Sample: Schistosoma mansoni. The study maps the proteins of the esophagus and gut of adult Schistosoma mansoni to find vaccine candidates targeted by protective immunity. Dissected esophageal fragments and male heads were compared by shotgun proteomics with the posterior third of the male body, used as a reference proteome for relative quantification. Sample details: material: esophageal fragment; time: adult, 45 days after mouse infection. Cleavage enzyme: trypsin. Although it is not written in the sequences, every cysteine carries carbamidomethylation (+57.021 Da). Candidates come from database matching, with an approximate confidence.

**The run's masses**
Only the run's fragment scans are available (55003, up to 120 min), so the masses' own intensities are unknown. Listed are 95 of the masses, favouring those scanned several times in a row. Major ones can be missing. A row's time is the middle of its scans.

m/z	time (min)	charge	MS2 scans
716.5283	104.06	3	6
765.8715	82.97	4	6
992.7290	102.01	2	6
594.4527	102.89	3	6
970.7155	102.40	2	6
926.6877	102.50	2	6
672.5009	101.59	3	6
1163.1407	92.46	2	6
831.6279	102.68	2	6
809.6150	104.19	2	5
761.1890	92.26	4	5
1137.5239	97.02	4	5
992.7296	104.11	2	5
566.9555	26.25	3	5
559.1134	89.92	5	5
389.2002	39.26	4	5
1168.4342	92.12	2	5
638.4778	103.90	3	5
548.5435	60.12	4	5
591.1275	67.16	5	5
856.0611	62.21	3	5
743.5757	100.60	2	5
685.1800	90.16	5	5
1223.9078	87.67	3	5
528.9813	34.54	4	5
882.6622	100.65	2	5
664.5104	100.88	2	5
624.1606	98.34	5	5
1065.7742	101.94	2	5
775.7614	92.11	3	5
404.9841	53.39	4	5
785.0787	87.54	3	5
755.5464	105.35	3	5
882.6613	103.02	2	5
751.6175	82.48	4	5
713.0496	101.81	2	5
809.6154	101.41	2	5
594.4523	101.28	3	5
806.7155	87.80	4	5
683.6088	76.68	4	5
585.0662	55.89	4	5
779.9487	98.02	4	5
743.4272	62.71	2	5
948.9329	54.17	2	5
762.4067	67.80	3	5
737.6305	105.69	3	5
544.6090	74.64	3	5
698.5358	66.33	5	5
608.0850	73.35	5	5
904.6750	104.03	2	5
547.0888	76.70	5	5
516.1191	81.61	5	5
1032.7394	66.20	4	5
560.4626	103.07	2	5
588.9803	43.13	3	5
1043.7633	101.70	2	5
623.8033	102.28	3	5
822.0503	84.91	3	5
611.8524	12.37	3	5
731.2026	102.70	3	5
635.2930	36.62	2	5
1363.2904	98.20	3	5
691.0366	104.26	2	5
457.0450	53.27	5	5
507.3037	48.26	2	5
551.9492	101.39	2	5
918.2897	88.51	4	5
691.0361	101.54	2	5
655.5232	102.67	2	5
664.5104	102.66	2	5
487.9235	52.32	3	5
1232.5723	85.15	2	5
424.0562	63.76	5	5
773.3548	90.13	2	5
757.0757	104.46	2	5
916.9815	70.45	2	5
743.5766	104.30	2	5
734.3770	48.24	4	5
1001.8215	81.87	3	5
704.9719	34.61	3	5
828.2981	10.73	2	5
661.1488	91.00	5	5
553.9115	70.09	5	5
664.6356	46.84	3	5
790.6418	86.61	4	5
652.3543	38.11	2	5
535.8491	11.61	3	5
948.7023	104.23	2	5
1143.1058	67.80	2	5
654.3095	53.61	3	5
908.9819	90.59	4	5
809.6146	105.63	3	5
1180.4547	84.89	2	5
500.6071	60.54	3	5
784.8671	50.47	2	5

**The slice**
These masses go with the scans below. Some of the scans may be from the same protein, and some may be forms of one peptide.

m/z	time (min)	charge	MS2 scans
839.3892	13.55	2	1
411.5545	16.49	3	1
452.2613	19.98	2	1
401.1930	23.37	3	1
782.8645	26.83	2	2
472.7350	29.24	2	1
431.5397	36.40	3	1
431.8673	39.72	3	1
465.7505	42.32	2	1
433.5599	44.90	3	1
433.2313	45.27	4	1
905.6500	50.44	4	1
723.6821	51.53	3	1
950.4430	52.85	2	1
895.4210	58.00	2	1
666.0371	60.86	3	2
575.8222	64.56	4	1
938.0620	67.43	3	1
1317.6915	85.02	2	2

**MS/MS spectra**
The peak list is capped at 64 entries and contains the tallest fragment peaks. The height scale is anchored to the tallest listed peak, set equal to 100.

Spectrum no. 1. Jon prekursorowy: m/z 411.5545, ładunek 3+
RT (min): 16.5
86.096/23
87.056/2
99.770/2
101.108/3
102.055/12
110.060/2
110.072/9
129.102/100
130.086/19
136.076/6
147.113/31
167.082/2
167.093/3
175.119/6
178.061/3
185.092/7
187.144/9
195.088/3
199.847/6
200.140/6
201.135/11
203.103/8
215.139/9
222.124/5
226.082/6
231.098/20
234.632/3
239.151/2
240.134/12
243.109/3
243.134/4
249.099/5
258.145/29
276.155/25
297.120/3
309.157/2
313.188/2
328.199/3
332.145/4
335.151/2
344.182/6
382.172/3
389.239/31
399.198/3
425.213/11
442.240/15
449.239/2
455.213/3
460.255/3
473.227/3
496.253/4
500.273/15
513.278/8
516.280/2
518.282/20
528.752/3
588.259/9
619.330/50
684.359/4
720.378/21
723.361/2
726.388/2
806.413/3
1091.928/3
Ion assignments: 147.113 y1 +K; 276.155 y2 +E; 389.239 y3 +I; 518.282 y4 +E; 619.330 y5 +T; 720.378 y6 +T; 200.140 b2 +AK; 328.199 b3 +Q; 442.240 b4 +N; 513.278 b5 +A; 129.102 y1-H2O; 130.086 y1-NH3; 258.145 y2-H2O; 500.273 y4-H2O; 425.213 b4-NH3; 496.253 b5-NH3; 185.092 internal TT-H2O; 203.103 internal TT; 215.139 internal EI-CO; 231.098 internal TE; 243.109 internal QN; 243.134 internal EI; 332.145 internal TTE; 344.182 internal TEI; 473.227 internal TEIE; 86.096 immonium L/I; 87.056 immonium N; 101.108 immonium K; 102.055 immonium E
Proposed peptide: AKQNATTEIEK, near certain
Source protein: Proteasome subunit alpha type-3 (G4VHX9)

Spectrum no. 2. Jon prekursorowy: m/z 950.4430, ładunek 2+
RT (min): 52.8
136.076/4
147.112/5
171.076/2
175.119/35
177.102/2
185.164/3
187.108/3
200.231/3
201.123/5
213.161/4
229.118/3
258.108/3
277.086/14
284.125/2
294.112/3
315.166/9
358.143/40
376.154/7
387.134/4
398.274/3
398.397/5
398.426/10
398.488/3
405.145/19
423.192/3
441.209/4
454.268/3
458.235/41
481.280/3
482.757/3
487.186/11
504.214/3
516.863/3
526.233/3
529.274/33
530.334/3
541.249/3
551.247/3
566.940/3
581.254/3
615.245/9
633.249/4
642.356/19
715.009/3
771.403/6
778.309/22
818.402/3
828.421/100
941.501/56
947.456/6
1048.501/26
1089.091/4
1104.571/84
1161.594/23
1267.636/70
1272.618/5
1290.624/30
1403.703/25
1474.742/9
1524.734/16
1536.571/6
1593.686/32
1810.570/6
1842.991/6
Ion assignments: 175.119 y1 +R; 458.235 y4 +PAD; 529.274 y5 +A; 642.356 y6 +I; 771.403 y7 +E; 828.421 y8 +G; 941.501 y9 +I; 1104.571 y10 +Y; 1267.636 y11 +Y; 1524.734 y13 +EQ; 229.118 b2 +EV; 376.154 b3 +M[Oxidation]; 633.249 b5 +EQ; 441.209 y4-NH3; 358.143 b3-H2O; 487.186 b4-H2O; 615.245 b5-H2O; 778.309 b6-H2O; 201.123 a2; 258.108 internal EQ; 277.086 internal M[Oxidation]E; 284.125 internal PAD; 387.134 internal M[Oxidation]EQ-H2O; 405.145 internal M[Oxidation]EQ; 504.214 internal VM[Oxidation]EQ; 136.076 immonium Y
Proposed peptide: EVM[Oxidation]EQYYIGEIAPADR, near certain
Source protein: Large ribosomal subunit protein mL37 (A0A5K4F7G6)

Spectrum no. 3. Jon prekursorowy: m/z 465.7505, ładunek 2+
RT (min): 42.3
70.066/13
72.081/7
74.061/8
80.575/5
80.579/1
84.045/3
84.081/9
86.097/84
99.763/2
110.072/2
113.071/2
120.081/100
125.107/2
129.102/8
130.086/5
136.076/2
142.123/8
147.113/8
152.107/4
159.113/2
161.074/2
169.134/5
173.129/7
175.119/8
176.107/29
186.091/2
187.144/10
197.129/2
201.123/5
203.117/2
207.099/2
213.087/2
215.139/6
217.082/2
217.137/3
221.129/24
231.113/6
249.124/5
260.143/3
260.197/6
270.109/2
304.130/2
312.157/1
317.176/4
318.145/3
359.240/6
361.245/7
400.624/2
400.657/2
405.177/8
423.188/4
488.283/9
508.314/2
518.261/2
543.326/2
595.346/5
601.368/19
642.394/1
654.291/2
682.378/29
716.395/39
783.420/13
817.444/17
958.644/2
Ion assignments: 147.113 y1 +K; 260.197 y2 +L; 361.245 y3 +T; 508.314 y4 +F; 595.346 y5 +S; 682.378 y6 +S; 783.420 y7 +T; 249.124 b2 +FT; 423.188 b4 +SS; 129.102 y1-H2O; 130.086 y1-NH3; 231.113 b2-H2O; 318.145 b3-H2O; 405.177 b4-H2O; 221.129 a2; 74.061 immonium T; 84.081 immonium K-NH3; 86.097 immonium L/I; 120.081 immonium F
Proposed peptide: FTSSFTLK, near certain
Source protein: Large ribosomal subunit protein mL37 (A0A5K4F7G6)
Probable co-eluting peptide: LTDLEALR, 2+, precursor 465.77. Ions: 175.119 y1; 215.139 b2; 359.240 y3; 488.283 y4; 601.368 y5; 716.395 y6; 817.444 y7

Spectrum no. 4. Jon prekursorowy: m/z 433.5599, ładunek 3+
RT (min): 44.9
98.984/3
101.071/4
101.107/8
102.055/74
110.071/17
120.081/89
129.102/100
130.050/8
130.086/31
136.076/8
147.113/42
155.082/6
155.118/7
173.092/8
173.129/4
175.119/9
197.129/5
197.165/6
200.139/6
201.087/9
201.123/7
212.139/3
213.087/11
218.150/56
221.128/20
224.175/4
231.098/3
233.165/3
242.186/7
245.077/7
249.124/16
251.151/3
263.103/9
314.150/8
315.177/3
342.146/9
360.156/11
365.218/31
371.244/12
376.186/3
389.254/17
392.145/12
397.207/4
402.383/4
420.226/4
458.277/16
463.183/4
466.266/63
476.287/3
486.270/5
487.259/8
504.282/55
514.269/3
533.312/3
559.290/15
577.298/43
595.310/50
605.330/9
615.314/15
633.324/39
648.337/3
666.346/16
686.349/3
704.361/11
Ion assignments: 147.113 y1 +K; 218.150 y2 +A; 365.218 y3 +F; 466.266 y4 +T; 595.310 y5 +E; 666.346 y6 +A; 242.186 b2 +KL; 389.254 b3 +F; 504.282 b4 +D; 633.324 b5 +E; 704.361 b6 +A; 129.102 y1-H2O; 130.086 y1-NH3; 200.139 y2-H2O; 201.123 y2-NH3; 577.298 y5-H2O; 648.337 y6-H2O; 224.175 b2-H2O; 371.244 b3-H2O; 486.270 b4-H2O; 487.259 b4-NH3; 615.314 b5-H2O; 686.349 b6-H2O; 101.107 a1; 476.287 a4; 605.330 a5; 173.092 internal EA-CO; 201.087 internal EA; 213.087 internal ET-H2O; 221.128 internal TF-CO; 231.098 internal ET; 245.077 internal DE; 249.124 internal TF; 263.103 internal FD; 376.186 internal LFD; 392.145 internal FDE; 463.183 internal FDEA; 102.055 immonium E; 120.081 immonium F
Proposed peptide: KLFDEAETFAK, near certain
Source protein: Proteasome subunit alpha type-3 (G4VHX9)

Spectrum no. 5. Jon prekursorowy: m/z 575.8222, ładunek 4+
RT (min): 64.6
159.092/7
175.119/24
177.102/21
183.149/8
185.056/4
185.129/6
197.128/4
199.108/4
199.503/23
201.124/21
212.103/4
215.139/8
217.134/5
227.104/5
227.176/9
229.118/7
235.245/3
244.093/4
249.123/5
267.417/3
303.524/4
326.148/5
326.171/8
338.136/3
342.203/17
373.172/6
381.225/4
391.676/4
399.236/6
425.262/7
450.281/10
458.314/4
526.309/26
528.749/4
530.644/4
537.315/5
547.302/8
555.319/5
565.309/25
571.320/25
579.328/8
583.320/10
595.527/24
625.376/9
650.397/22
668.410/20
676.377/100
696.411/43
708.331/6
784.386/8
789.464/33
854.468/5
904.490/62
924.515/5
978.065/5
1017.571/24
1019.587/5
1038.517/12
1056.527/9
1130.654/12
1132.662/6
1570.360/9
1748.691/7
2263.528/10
Ion assignments: 175.119 y1 +R; 450.281 y3 +KF; 579.328 y4 +E; 676.377 y5 +P; 789.464 y6 +I; 904.490 y7 +D; 1017.571 y8 +L; 1130.654 y9 +L; 399.236 b3 +EIR; 583.320 b5 +PS; 696.411 b6 +L; 854.468 b8 +TG; 1056.527 b10 +SD; 217.134 y3-NH3++; 381.225 b3-H2O; 565.309 b5-H2O; 1038.517 b10-H2O; 215.139 a2; 668.410 a6; 571.320 precursor-NH3++++; 199.108 internal PE-CO; 201.124 internal SL; 227.104 internal PE; 227.176 internal IL; 229.118 internal DI; 326.171 internal DIP; 342.203 internal DIL; 373.172 internal GSDI
Proposed peptide: EIRPSLTGSDILLDIPEKFR at M+1, near certain
Source protein: Putative chloride intracellular channel (G4VGU2)

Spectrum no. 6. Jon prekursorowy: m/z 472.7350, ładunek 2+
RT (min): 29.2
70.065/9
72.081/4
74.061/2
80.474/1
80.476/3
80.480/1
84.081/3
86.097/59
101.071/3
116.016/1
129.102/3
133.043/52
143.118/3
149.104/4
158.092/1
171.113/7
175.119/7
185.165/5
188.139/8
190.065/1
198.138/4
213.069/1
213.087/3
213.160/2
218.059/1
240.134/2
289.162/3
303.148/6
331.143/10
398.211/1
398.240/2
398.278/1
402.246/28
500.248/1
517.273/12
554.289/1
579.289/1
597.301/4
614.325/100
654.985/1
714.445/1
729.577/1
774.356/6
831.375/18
Ion assignments: 175.119 y1 +R; 289.162 y2 +N; 402.246 y3 +L; 517.273 y4 +D; 614.325 y5 +P; 774.356 y6 +C; 831.375 y7 +G; 171.113 b2 +LG; 331.143 b3 +C; 158.092 y1-NH3; 500.248 y4-NH3; 597.301 y5-NH3; 143.118 a2; 303.148 a3; 190.065 internal GC-CO; 213.087 internal PD; 218.059 internal GC; 70.065 immonium P; 86.097 immonium L/I; 133.043 immonium C(cam)
Proposed peptide: LGCPDLNR, near certain
Source protein: Putative chloride intracellular channel (G4VGU2)

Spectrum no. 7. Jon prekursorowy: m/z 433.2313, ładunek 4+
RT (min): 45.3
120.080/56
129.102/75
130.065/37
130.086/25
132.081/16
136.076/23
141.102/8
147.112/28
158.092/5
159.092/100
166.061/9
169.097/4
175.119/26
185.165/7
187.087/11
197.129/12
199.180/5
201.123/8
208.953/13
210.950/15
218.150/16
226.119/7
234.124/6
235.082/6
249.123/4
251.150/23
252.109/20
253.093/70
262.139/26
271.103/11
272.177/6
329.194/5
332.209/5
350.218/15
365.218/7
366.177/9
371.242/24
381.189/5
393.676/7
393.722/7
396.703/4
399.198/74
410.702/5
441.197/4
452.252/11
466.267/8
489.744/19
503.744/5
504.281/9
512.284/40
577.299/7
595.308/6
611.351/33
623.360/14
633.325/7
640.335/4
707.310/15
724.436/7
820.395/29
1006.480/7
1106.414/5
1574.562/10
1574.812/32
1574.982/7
Ion assignments: 147.112 y1 +K; 262.139 y2 +D; 399.198 y3 +H; 512.284 y4 +I; 611.351 y5 +V; 724.436 y6 +I; 252.109 b2 +HN; 707.310 b6; 820.395 b7 +L; 410.702 b7++; 1006.480 b8 +W; 503.744 b8++; 129.102 y1-H2O; 130.086 y1-NH3; 381.189 y3-H2O; 235.082 b2-NH3; 251.150 internal IH; 253.093 internal HD; 350.218 internal VIH; 366.177 internal IHD; 441.197 internal PDDL; 159.092 immonium W
Proposed peptide: HNKPDDLWIVIHDK, near certain
Source protein: Large ribosomal subunit protein mL37 (A0A5K4F7G6)
Probable co-eluting peptide: KLFDEAETFAK, 3+, precursor 433.56. Ions: 218.150 y2; 365.218 y3; 466.267 y4; 504.281 b4; 595.308 y5; 633.325 b5

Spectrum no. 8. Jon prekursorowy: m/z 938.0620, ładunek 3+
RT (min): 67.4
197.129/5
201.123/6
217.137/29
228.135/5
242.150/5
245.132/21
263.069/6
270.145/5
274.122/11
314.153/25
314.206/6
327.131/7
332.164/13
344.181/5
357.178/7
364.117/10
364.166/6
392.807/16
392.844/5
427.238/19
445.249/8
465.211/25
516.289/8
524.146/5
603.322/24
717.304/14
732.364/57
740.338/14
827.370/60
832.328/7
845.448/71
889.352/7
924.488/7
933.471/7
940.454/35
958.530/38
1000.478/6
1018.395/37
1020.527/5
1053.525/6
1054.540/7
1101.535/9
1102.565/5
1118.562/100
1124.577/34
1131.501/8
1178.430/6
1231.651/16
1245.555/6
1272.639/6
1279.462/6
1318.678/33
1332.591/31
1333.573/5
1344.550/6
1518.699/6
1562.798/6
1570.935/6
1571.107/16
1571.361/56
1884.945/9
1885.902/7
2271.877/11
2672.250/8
Ion assignments: 364.166 y3 +GCK; 465.211 y4 +T; 740.338 y6 +FQ; 827.370 y7 +S; 940.454 y8 +L; 1124.577 y10 +AL; 197.129 b2 +VP; 717.304 b6; 832.328 b7 +N[Deamidated]; 889.352 b8 +G; 1018.395 b9 +E; 1178.430 b10 +C; 1279.462 b11 +T; 314.206 internal LLS; 364.117 internal TM[Oxidation]D; 524.146 internal CTM[Oxidation]D
Proposed peptide: VPSCCLN[Deamidated]GECTM[Oxidation]DFALLSFQTGCK, near certain
Source protein: Tetraspanin (A0A3Q0KGQ8)

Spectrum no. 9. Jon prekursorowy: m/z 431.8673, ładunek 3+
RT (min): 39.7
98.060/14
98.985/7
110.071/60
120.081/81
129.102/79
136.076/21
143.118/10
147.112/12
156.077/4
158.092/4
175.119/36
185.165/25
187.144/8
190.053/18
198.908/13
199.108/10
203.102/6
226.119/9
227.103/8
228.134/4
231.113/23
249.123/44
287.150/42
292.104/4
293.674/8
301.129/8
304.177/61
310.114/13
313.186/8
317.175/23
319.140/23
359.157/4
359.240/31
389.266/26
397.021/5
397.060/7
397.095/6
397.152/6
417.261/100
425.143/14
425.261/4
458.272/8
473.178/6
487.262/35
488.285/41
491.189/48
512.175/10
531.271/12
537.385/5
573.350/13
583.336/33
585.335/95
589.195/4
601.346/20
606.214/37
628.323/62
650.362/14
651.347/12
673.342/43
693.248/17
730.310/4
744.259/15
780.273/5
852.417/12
Ion assignments: 319.140 y2 +HY; 491.189 y4 +GD; 606.214 y5 +N[Deamidated]; 693.248 y6 +S; 780.273 y7 +S; 304.177 b2 +FR; 417.261 b3 +L; 601.346 b5 +PS; 301.129 y2-H2O; 473.178 y4-H2O; 589.195 y5-NH3; 287.150 b2-NH3; 583.336 b5-H2O; 389.266 a3; 573.350 a5; 310.114 internal GDH; 425.143 internal N[Deamidated]GDH; 110.071 immonium H; 120.081 immonium F; 136.076 immonium Y
Proposed peptide: FRLPSSN[Deamidated]GDHY, near certain
Source protein: Putative chloride intracellular channel (G4VGU2)

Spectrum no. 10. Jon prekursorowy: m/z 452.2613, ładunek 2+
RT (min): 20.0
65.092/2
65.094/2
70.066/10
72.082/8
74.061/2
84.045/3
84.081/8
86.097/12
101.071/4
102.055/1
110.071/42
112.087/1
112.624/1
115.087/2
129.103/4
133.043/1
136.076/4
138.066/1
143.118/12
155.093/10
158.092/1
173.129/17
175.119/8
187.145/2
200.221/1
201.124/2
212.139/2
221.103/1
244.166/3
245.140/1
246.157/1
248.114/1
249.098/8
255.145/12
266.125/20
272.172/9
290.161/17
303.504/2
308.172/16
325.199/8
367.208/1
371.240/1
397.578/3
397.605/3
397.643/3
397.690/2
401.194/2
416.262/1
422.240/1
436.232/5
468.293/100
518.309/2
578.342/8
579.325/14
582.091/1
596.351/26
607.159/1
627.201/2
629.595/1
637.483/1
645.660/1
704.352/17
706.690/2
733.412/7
Ion assignments: 175.119 y1 +R; 272.172 y2 +P; 371.240 y3 +V; 468.293 y4 +P; 596.351 y5 +Q; 733.412 y6 +H; 367.208 y6++; 308.172 b3 +GIH; 436.232 b4 +Q; 158.092 y1-NH3; 255.145 y2-NH3; 579.325 y5-NH3; 290.161 b3-H2O; 143.118 a2; 266.125 internal HQ; 422.240 internal QPVP; 70.066 immonium P; 72.082 immonium V; 84.045 immonium Q-NH3; 86.097 immonium L/I; 101.071 immonium Q; 110.071 immonium H; 112.087 immonium R-NH3
Proposed peptide: GIHQPVPR, near certain
Source protein: Proteasome subunit alpha type-3 (G4VHX9)

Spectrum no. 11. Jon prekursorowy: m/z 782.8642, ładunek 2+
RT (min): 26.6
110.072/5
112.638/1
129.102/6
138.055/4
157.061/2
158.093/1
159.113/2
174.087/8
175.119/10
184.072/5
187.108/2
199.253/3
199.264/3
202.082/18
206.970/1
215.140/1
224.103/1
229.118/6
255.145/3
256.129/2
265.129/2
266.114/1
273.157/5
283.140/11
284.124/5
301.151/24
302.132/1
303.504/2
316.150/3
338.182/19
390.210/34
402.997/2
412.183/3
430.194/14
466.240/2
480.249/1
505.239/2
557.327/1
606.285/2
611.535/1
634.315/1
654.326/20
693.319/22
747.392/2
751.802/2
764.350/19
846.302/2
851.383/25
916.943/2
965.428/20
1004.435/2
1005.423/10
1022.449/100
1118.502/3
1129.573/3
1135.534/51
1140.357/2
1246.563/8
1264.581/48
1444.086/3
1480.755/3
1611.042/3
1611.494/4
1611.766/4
Ion assignments: no ion series assigned
Proposed peptide: no reliable match

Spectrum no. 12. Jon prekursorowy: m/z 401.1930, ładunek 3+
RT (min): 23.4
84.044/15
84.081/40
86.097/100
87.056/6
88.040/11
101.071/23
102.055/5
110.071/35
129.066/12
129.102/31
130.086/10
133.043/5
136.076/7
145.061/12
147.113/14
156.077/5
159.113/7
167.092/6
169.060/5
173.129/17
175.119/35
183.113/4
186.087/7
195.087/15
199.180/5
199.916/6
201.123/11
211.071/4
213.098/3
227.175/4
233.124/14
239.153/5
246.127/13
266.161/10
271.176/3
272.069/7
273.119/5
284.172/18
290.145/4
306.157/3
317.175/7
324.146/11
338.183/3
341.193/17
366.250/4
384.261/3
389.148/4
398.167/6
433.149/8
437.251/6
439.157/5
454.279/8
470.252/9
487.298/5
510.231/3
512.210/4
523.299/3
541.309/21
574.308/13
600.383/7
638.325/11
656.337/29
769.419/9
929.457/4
Ion assignments: 147.113 y1 +K; 284.172 y2 +H; 341.193 y3 +G; 454.279 y4 +L; 541.309 y5 +S; 656.337 y6 +D; 769.419 y7 +L; 929.457 y8 +C; 145.061 b2 +SG; 273.119 b3 +Q; 433.149 b4 +C; 129.102 y1-H2O; 130.086 y1-NH3; 266.161 y2-H2O; 437.251 y4-NH3; 523.299 y5-H2O; 638.325 y6-H2O; 167.092 internal GH-CO; 173.129 internal SL-CO; 183.113 internal SL-H2O; 186.087 internal GQ; 195.087 internal GH; 201.123 internal SL; 389.148 internal CLD; 84.044 immonium Q-NH3; 84.081 immonium K-NH3; 86.097 immonium L/I; 88.040 immonium D; 101.071 immonium Q; 110.071 immonium H; 133.043 immonium C(cam)
Proposed peptide: SGQCLDSLGHK, near certain
Source protein: Polypeptide N-acetylgalactosaminyltransferase (A0A5K4F6W6)

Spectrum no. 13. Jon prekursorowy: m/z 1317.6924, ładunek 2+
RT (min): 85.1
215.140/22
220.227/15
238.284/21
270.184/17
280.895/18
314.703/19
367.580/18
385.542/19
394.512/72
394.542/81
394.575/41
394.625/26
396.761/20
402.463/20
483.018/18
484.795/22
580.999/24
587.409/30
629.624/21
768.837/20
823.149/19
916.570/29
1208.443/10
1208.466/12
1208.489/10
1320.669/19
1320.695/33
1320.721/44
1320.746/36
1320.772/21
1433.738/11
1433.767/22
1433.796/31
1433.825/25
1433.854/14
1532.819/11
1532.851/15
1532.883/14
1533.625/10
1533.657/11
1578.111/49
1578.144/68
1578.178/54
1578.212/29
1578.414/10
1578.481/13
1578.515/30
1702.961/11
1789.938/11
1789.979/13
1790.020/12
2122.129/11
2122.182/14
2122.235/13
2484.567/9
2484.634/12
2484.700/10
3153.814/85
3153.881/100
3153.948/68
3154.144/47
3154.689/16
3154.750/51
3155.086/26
Ion assignments: 587.409 y5; 916.570 y8 +SLE; 1320.721 y12; 1433.796 y13 +I; 1532.883 y14 +V; 1702.961 y16 +GL; 1790.020 y17 +S
Proposed peptide: SGTINGEDASGLVISSTESLETLLIK, very likely
Source protein: Putative chloride intracellular channel (G4VGU2)

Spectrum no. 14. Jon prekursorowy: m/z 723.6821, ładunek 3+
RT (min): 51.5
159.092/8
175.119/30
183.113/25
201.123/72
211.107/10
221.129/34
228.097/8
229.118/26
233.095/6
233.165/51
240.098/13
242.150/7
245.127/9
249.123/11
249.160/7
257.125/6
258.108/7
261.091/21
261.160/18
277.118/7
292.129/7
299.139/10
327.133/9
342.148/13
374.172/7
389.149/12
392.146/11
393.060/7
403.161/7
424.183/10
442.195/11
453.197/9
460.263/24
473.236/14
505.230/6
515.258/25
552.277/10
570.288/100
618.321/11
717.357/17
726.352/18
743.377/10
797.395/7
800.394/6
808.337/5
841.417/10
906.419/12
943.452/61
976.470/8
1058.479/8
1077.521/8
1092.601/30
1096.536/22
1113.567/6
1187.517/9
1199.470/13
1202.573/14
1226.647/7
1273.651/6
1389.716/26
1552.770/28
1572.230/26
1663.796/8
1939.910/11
Ion assignments: 175.119 y1 +R; 460.263 y3 +RE; 743.377 y6 +PAD; 1113.567 y10; 1226.647 y11 +I; 1389.716 y12 +Y; 1552.770 y13 +Y; 229.118 b2 +EV; 726.352 y6-NH3; 797.395 y7-NH3; 1096.536 y10-NH3; 1663.796 y14-NH3; 211.107 b2-H2O; 342.148 b3-H2O; 201.123 a2; 389.149 internal MEQ
Proposed peptide: EVMEQYYIGEIAPADRER, very likely
Source protein: Large ribosomal subunit protein mL37 (A0A5K4F7G6)
Probable co-eluting peptide: LFEDPEFPPNDK, 2+, precursor 724.34. Ions: 261.160 b2; 473.236 y4; 505.230 b4; 570.288 y5; 717.357 y6; 943.452 y8; 1058.479 y9; 1187.517 y10

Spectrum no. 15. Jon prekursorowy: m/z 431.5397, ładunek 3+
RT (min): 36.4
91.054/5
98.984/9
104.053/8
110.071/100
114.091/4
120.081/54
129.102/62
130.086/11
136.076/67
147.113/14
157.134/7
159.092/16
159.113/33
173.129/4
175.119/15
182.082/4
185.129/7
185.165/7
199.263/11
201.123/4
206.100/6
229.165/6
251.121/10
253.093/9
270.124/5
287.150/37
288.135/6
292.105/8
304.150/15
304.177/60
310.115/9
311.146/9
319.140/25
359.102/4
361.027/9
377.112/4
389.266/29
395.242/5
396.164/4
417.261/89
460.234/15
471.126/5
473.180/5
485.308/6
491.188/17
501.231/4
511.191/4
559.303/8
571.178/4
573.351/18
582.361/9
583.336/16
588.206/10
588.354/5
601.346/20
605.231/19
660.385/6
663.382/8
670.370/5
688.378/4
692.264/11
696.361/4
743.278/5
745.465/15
Compared with scan 9, this peptide measures about 0.98 Da lighter. Recurring here: that scan's b2, b3, b5, y2 and y4. Shifted by that mass: scan 9's y5 to 605.231, y6 to 692.264.
Ion assignments: 182.082 y1 +Y; 319.140 y2 +H; 491.188 y4 +GD; 605.231 y5 +N; 692.264 y6 +S; 304.177 b2 +FR; 417.261 b3 +L; 601.346 b5 +PS; 688.378 b6 +S; 473.180 y4-H2O; 588.206 y5-NH3; 287.150 b2-NH3; 583.336 b5-H2O; 670.370 b6-H2O; 389.266 a3; 573.351 a5; 660.385 a6; 253.093 internal DH; 310.115 internal GDH; 110.071 immonium H; 120.081 immonium F; 136.076 immonium Y
Proposed peptide: FRLPSSNGDHY, near certain
Source protein: Putative chloride intracellular channel (G4VGU2)

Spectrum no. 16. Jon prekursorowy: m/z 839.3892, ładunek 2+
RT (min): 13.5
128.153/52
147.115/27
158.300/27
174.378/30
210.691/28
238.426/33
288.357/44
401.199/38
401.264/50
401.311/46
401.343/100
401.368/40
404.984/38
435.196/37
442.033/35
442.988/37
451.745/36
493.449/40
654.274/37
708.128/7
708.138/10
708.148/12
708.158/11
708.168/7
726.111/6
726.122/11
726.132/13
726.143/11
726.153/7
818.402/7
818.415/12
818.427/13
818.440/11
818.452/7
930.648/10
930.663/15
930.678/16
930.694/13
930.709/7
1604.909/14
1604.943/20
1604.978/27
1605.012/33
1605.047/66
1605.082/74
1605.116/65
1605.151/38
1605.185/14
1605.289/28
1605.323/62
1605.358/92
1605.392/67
Ion assignments: no ion series assigned
Proposed peptide: unassigned

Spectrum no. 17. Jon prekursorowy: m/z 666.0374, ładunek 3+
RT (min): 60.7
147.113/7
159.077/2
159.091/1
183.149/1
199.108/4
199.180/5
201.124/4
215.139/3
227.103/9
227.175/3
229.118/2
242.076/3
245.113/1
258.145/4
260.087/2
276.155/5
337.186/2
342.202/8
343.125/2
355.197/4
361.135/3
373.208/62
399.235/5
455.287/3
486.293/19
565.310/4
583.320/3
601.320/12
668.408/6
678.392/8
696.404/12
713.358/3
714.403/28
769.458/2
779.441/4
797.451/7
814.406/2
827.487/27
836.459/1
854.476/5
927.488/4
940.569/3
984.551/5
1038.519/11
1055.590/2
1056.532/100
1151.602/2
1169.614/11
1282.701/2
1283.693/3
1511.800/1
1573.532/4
Ion assignments: 147.113 y1 +K; 276.155 y2 +E; 373.208 y3 +P; 486.293 y4 +I; 601.320 y5 +D; 714.403 y6 +L; 827.487 y7 +L; 940.569 y8 +I; 1055.590 y9 +D; 399.235 b3 +EIR; 583.320 b5 +PS; 696.404 b6 +L; 797.451 b7 +T; 854.476 b8 +G; 1056.532 b10 +SD; 1169.614 b11 +I; 1282.701 b12 +L; 258.145 y2-H2O; 355.197 y3-H2O; 565.310 b5-H2O; 678.392 b6-H2O; 779.441 b7-H2O; 836.459 b8-H2O; 1038.519 b10-H2O; 1151.602 b11-H2O; 215.139 a2; 668.408 a6; 769.458 a7; 159.077 internal TG; 199.108 internal PE-CO; 199.180 internal IL-CO; 201.124 internal SL; 227.103 internal PE; 227.175 internal IL; 229.118 internal DI; 242.076 internal GSD-H2O; 260.087 internal GSD; 342.202 internal DIL; 361.135 internal TGSD; 455.287 internal DILL
Proposed peptide: EIRPSLTGSDILLDIPEK, near certain
Source protein: Putative chloride intracellular channel (G4VGU2)

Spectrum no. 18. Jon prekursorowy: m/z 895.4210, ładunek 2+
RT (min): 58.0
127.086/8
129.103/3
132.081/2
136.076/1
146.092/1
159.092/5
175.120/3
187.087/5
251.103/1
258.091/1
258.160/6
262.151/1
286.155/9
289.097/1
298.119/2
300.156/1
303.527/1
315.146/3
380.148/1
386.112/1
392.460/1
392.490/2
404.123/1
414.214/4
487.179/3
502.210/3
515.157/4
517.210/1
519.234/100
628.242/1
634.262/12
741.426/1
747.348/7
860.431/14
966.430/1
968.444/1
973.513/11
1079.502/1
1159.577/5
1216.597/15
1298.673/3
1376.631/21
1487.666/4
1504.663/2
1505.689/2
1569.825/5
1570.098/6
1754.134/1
Ion assignments: 175.120 y1 +R; 262.151 y2 +S; 519.234 y4 +PC; 634.262 y5 +D; 747.348 y6 +I; 860.431 y7 +L; 973.513 y8 +L; 1159.577 y10 +GE; 1216.597 y11 +G; 1376.631 y12 +C; 286.155 b2 +VW; 414.214 b3 +Q; 502.210 y4-NH3; 1487.666 y13-NH3; 258.160 a2; 258.091 internal PC; 289.097 internal QC; 300.156 internal GEL; 315.146 internal WQ; 404.123 internal CGGE; 159.092 immonium W
Proposed peptide: VWQCGGELLIDPCSR, near certain
Source protein: Polypeptide N-acetylgalactosaminyltransferase (A0A5K4F6W6)

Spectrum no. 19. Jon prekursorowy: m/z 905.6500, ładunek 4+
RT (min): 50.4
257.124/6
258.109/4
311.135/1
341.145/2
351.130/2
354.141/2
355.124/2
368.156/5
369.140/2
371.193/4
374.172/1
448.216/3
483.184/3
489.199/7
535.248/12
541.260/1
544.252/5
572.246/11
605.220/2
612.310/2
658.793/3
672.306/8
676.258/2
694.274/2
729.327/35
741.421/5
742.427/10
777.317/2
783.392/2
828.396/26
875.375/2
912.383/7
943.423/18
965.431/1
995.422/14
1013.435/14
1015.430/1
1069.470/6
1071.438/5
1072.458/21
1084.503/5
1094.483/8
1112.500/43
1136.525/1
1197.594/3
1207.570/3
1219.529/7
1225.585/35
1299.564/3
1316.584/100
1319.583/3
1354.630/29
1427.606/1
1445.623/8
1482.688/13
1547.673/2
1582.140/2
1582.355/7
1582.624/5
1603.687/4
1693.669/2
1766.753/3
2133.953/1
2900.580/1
Ion assignments: 448.216 y4; 535.248 y5 +S; 672.306 y6 +H; 729.327 y7 +G; 828.396 y8 +V; 943.423 y9 +D; 1072.458 y10 +E; 1219.529 y11 +F; 1316.584 y12 +P; 658.793 y12++; 1445.623 y13 +E; 1603.687 y15 +GT; 1766.753 y16 +Y; 1069.470 y20++; 965.431 y27+++; 572.246 b5; 912.383 b9; 1013.435 b10 +T; 1112.500 b11 +V; 1225.585 b12 +L; 1354.630 b13 +E; 1482.688 b14 +Q; 1299.564 y12-NH3; 1427.606 y13-H2O; 875.375 y16-NH3++; 995.422 b10-H2O; 1094.483 b11-H2O; 1207.570 b12-H2O; 544.252 a5; 1084.503 a11; 1197.594 a12; 257.124 internal QQ; 258.109 internal EQ; 341.145 internal PGGE; 354.141 internal SEH; 371.193 internal LEQ; 374.172 internal EPF; 489.199 internal PFED; 541.260 internal PGGETV
Proposed peptide: FASEHPGGETVLEQQAGDYGTEPFEDVGHSSDAR, near certain
Source protein: Large ribosomal subunit protein mL37 (A0A5K4F7G6)

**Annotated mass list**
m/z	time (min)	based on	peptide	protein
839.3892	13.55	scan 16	no label	-
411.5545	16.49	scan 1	AKQNATTEIEK	Proteasome subunit alpha type-3 (G4VHX9)
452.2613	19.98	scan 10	GIHQPVPR	Proteasome subunit alpha type-3 (G4VHX9)
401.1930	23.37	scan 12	SGQCLDSLGHK	Polypeptide N-acetylgalactosaminyltransferase (A0A5K4F6W6)
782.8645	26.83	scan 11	no label	-
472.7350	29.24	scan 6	LGCPDLNR	Putative chloride intracellular channel (G4VGU2)
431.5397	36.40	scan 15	FRLPSSNGDHY	Putative chloride intracellular channel (G4VGU2)
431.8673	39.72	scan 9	FRLPSSN[Deamidated]GDHY	Putative chloride intracellular channel (G4VGU2)
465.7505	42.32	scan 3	FTSSFTLK	Large ribosomal subunit protein mL37 (A0A5K4F7G6)
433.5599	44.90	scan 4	KLFDEAETFAK	Proteasome subunit alpha type-3 (G4VHX9)
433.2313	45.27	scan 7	HNKPDDLWIVIHDK	Large ribosomal subunit protein mL37 (A0A5K4F7G6)
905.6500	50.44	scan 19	FASEHPGGETVLEQQAGDYGTEPFEDVGHSSDAR	Large ribosomal subunit protein mL37 (A0A5K4F7G6)
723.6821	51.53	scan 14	EVMEQYYIGEIAPADRER	Large ribosomal subunit protein mL37 (A0A5K4F7G6)
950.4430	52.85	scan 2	EVM[Oxidation]EQYYIGEIAPADR	Large ribosomal subunit protein mL37 (A0A5K4F7G6)
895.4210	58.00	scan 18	VWQCGGELLIDPCSR	Polypeptide N-acetylgalactosaminyltransferase (A0A5K4F6W6)
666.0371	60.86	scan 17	EIRPSLTGSDILLDIPEK	Putative chloride intracellular channel (G4VGU2)
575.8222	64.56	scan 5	EIRPSLTGSDILLDIPEKFR at M+1	Putative chloride intracellular channel (G4VGU2)
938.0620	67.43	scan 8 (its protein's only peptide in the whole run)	VPSCCLN[Deamidated]GECTM[Oxidation]DFALLSFQTGCK	Tetraspanin (A0A3Q0KGQ8) (rests on one peptide)
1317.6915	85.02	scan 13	SGTINGEDASGLVISSTESLETLLIK	Putative chloride intracellular channel (G4VGU2)

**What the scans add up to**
- Scans 1, 4 and 10: 3 peptides of Proteasome subunit alpha type-3 (G4VHX9). These scans cover residues 168-178 and 222-240 of its 254 residues.
- Scans 2, 3, 7, 14 and 19: 5 peptides of Large ribosomal subunit protein mL37 (A0A5K4F7G6). These scans cover residues 16-29, 36-87 and 91-98 of its 629 residues.
- Scans 5, 6, 9, 13, 15 and 17: 5 peptides of Putative chloride intracellular channel (G4VGU2). These scans cover residues 77-110 and 236-264 of its 264 residues.
- Scans 12 and 18: 2 peptides of Polypeptide N-acetylgalactosaminyltransferase (A0A5K4F6W6). These scans cover residues 338-352 and 449-459 of its 573 residues.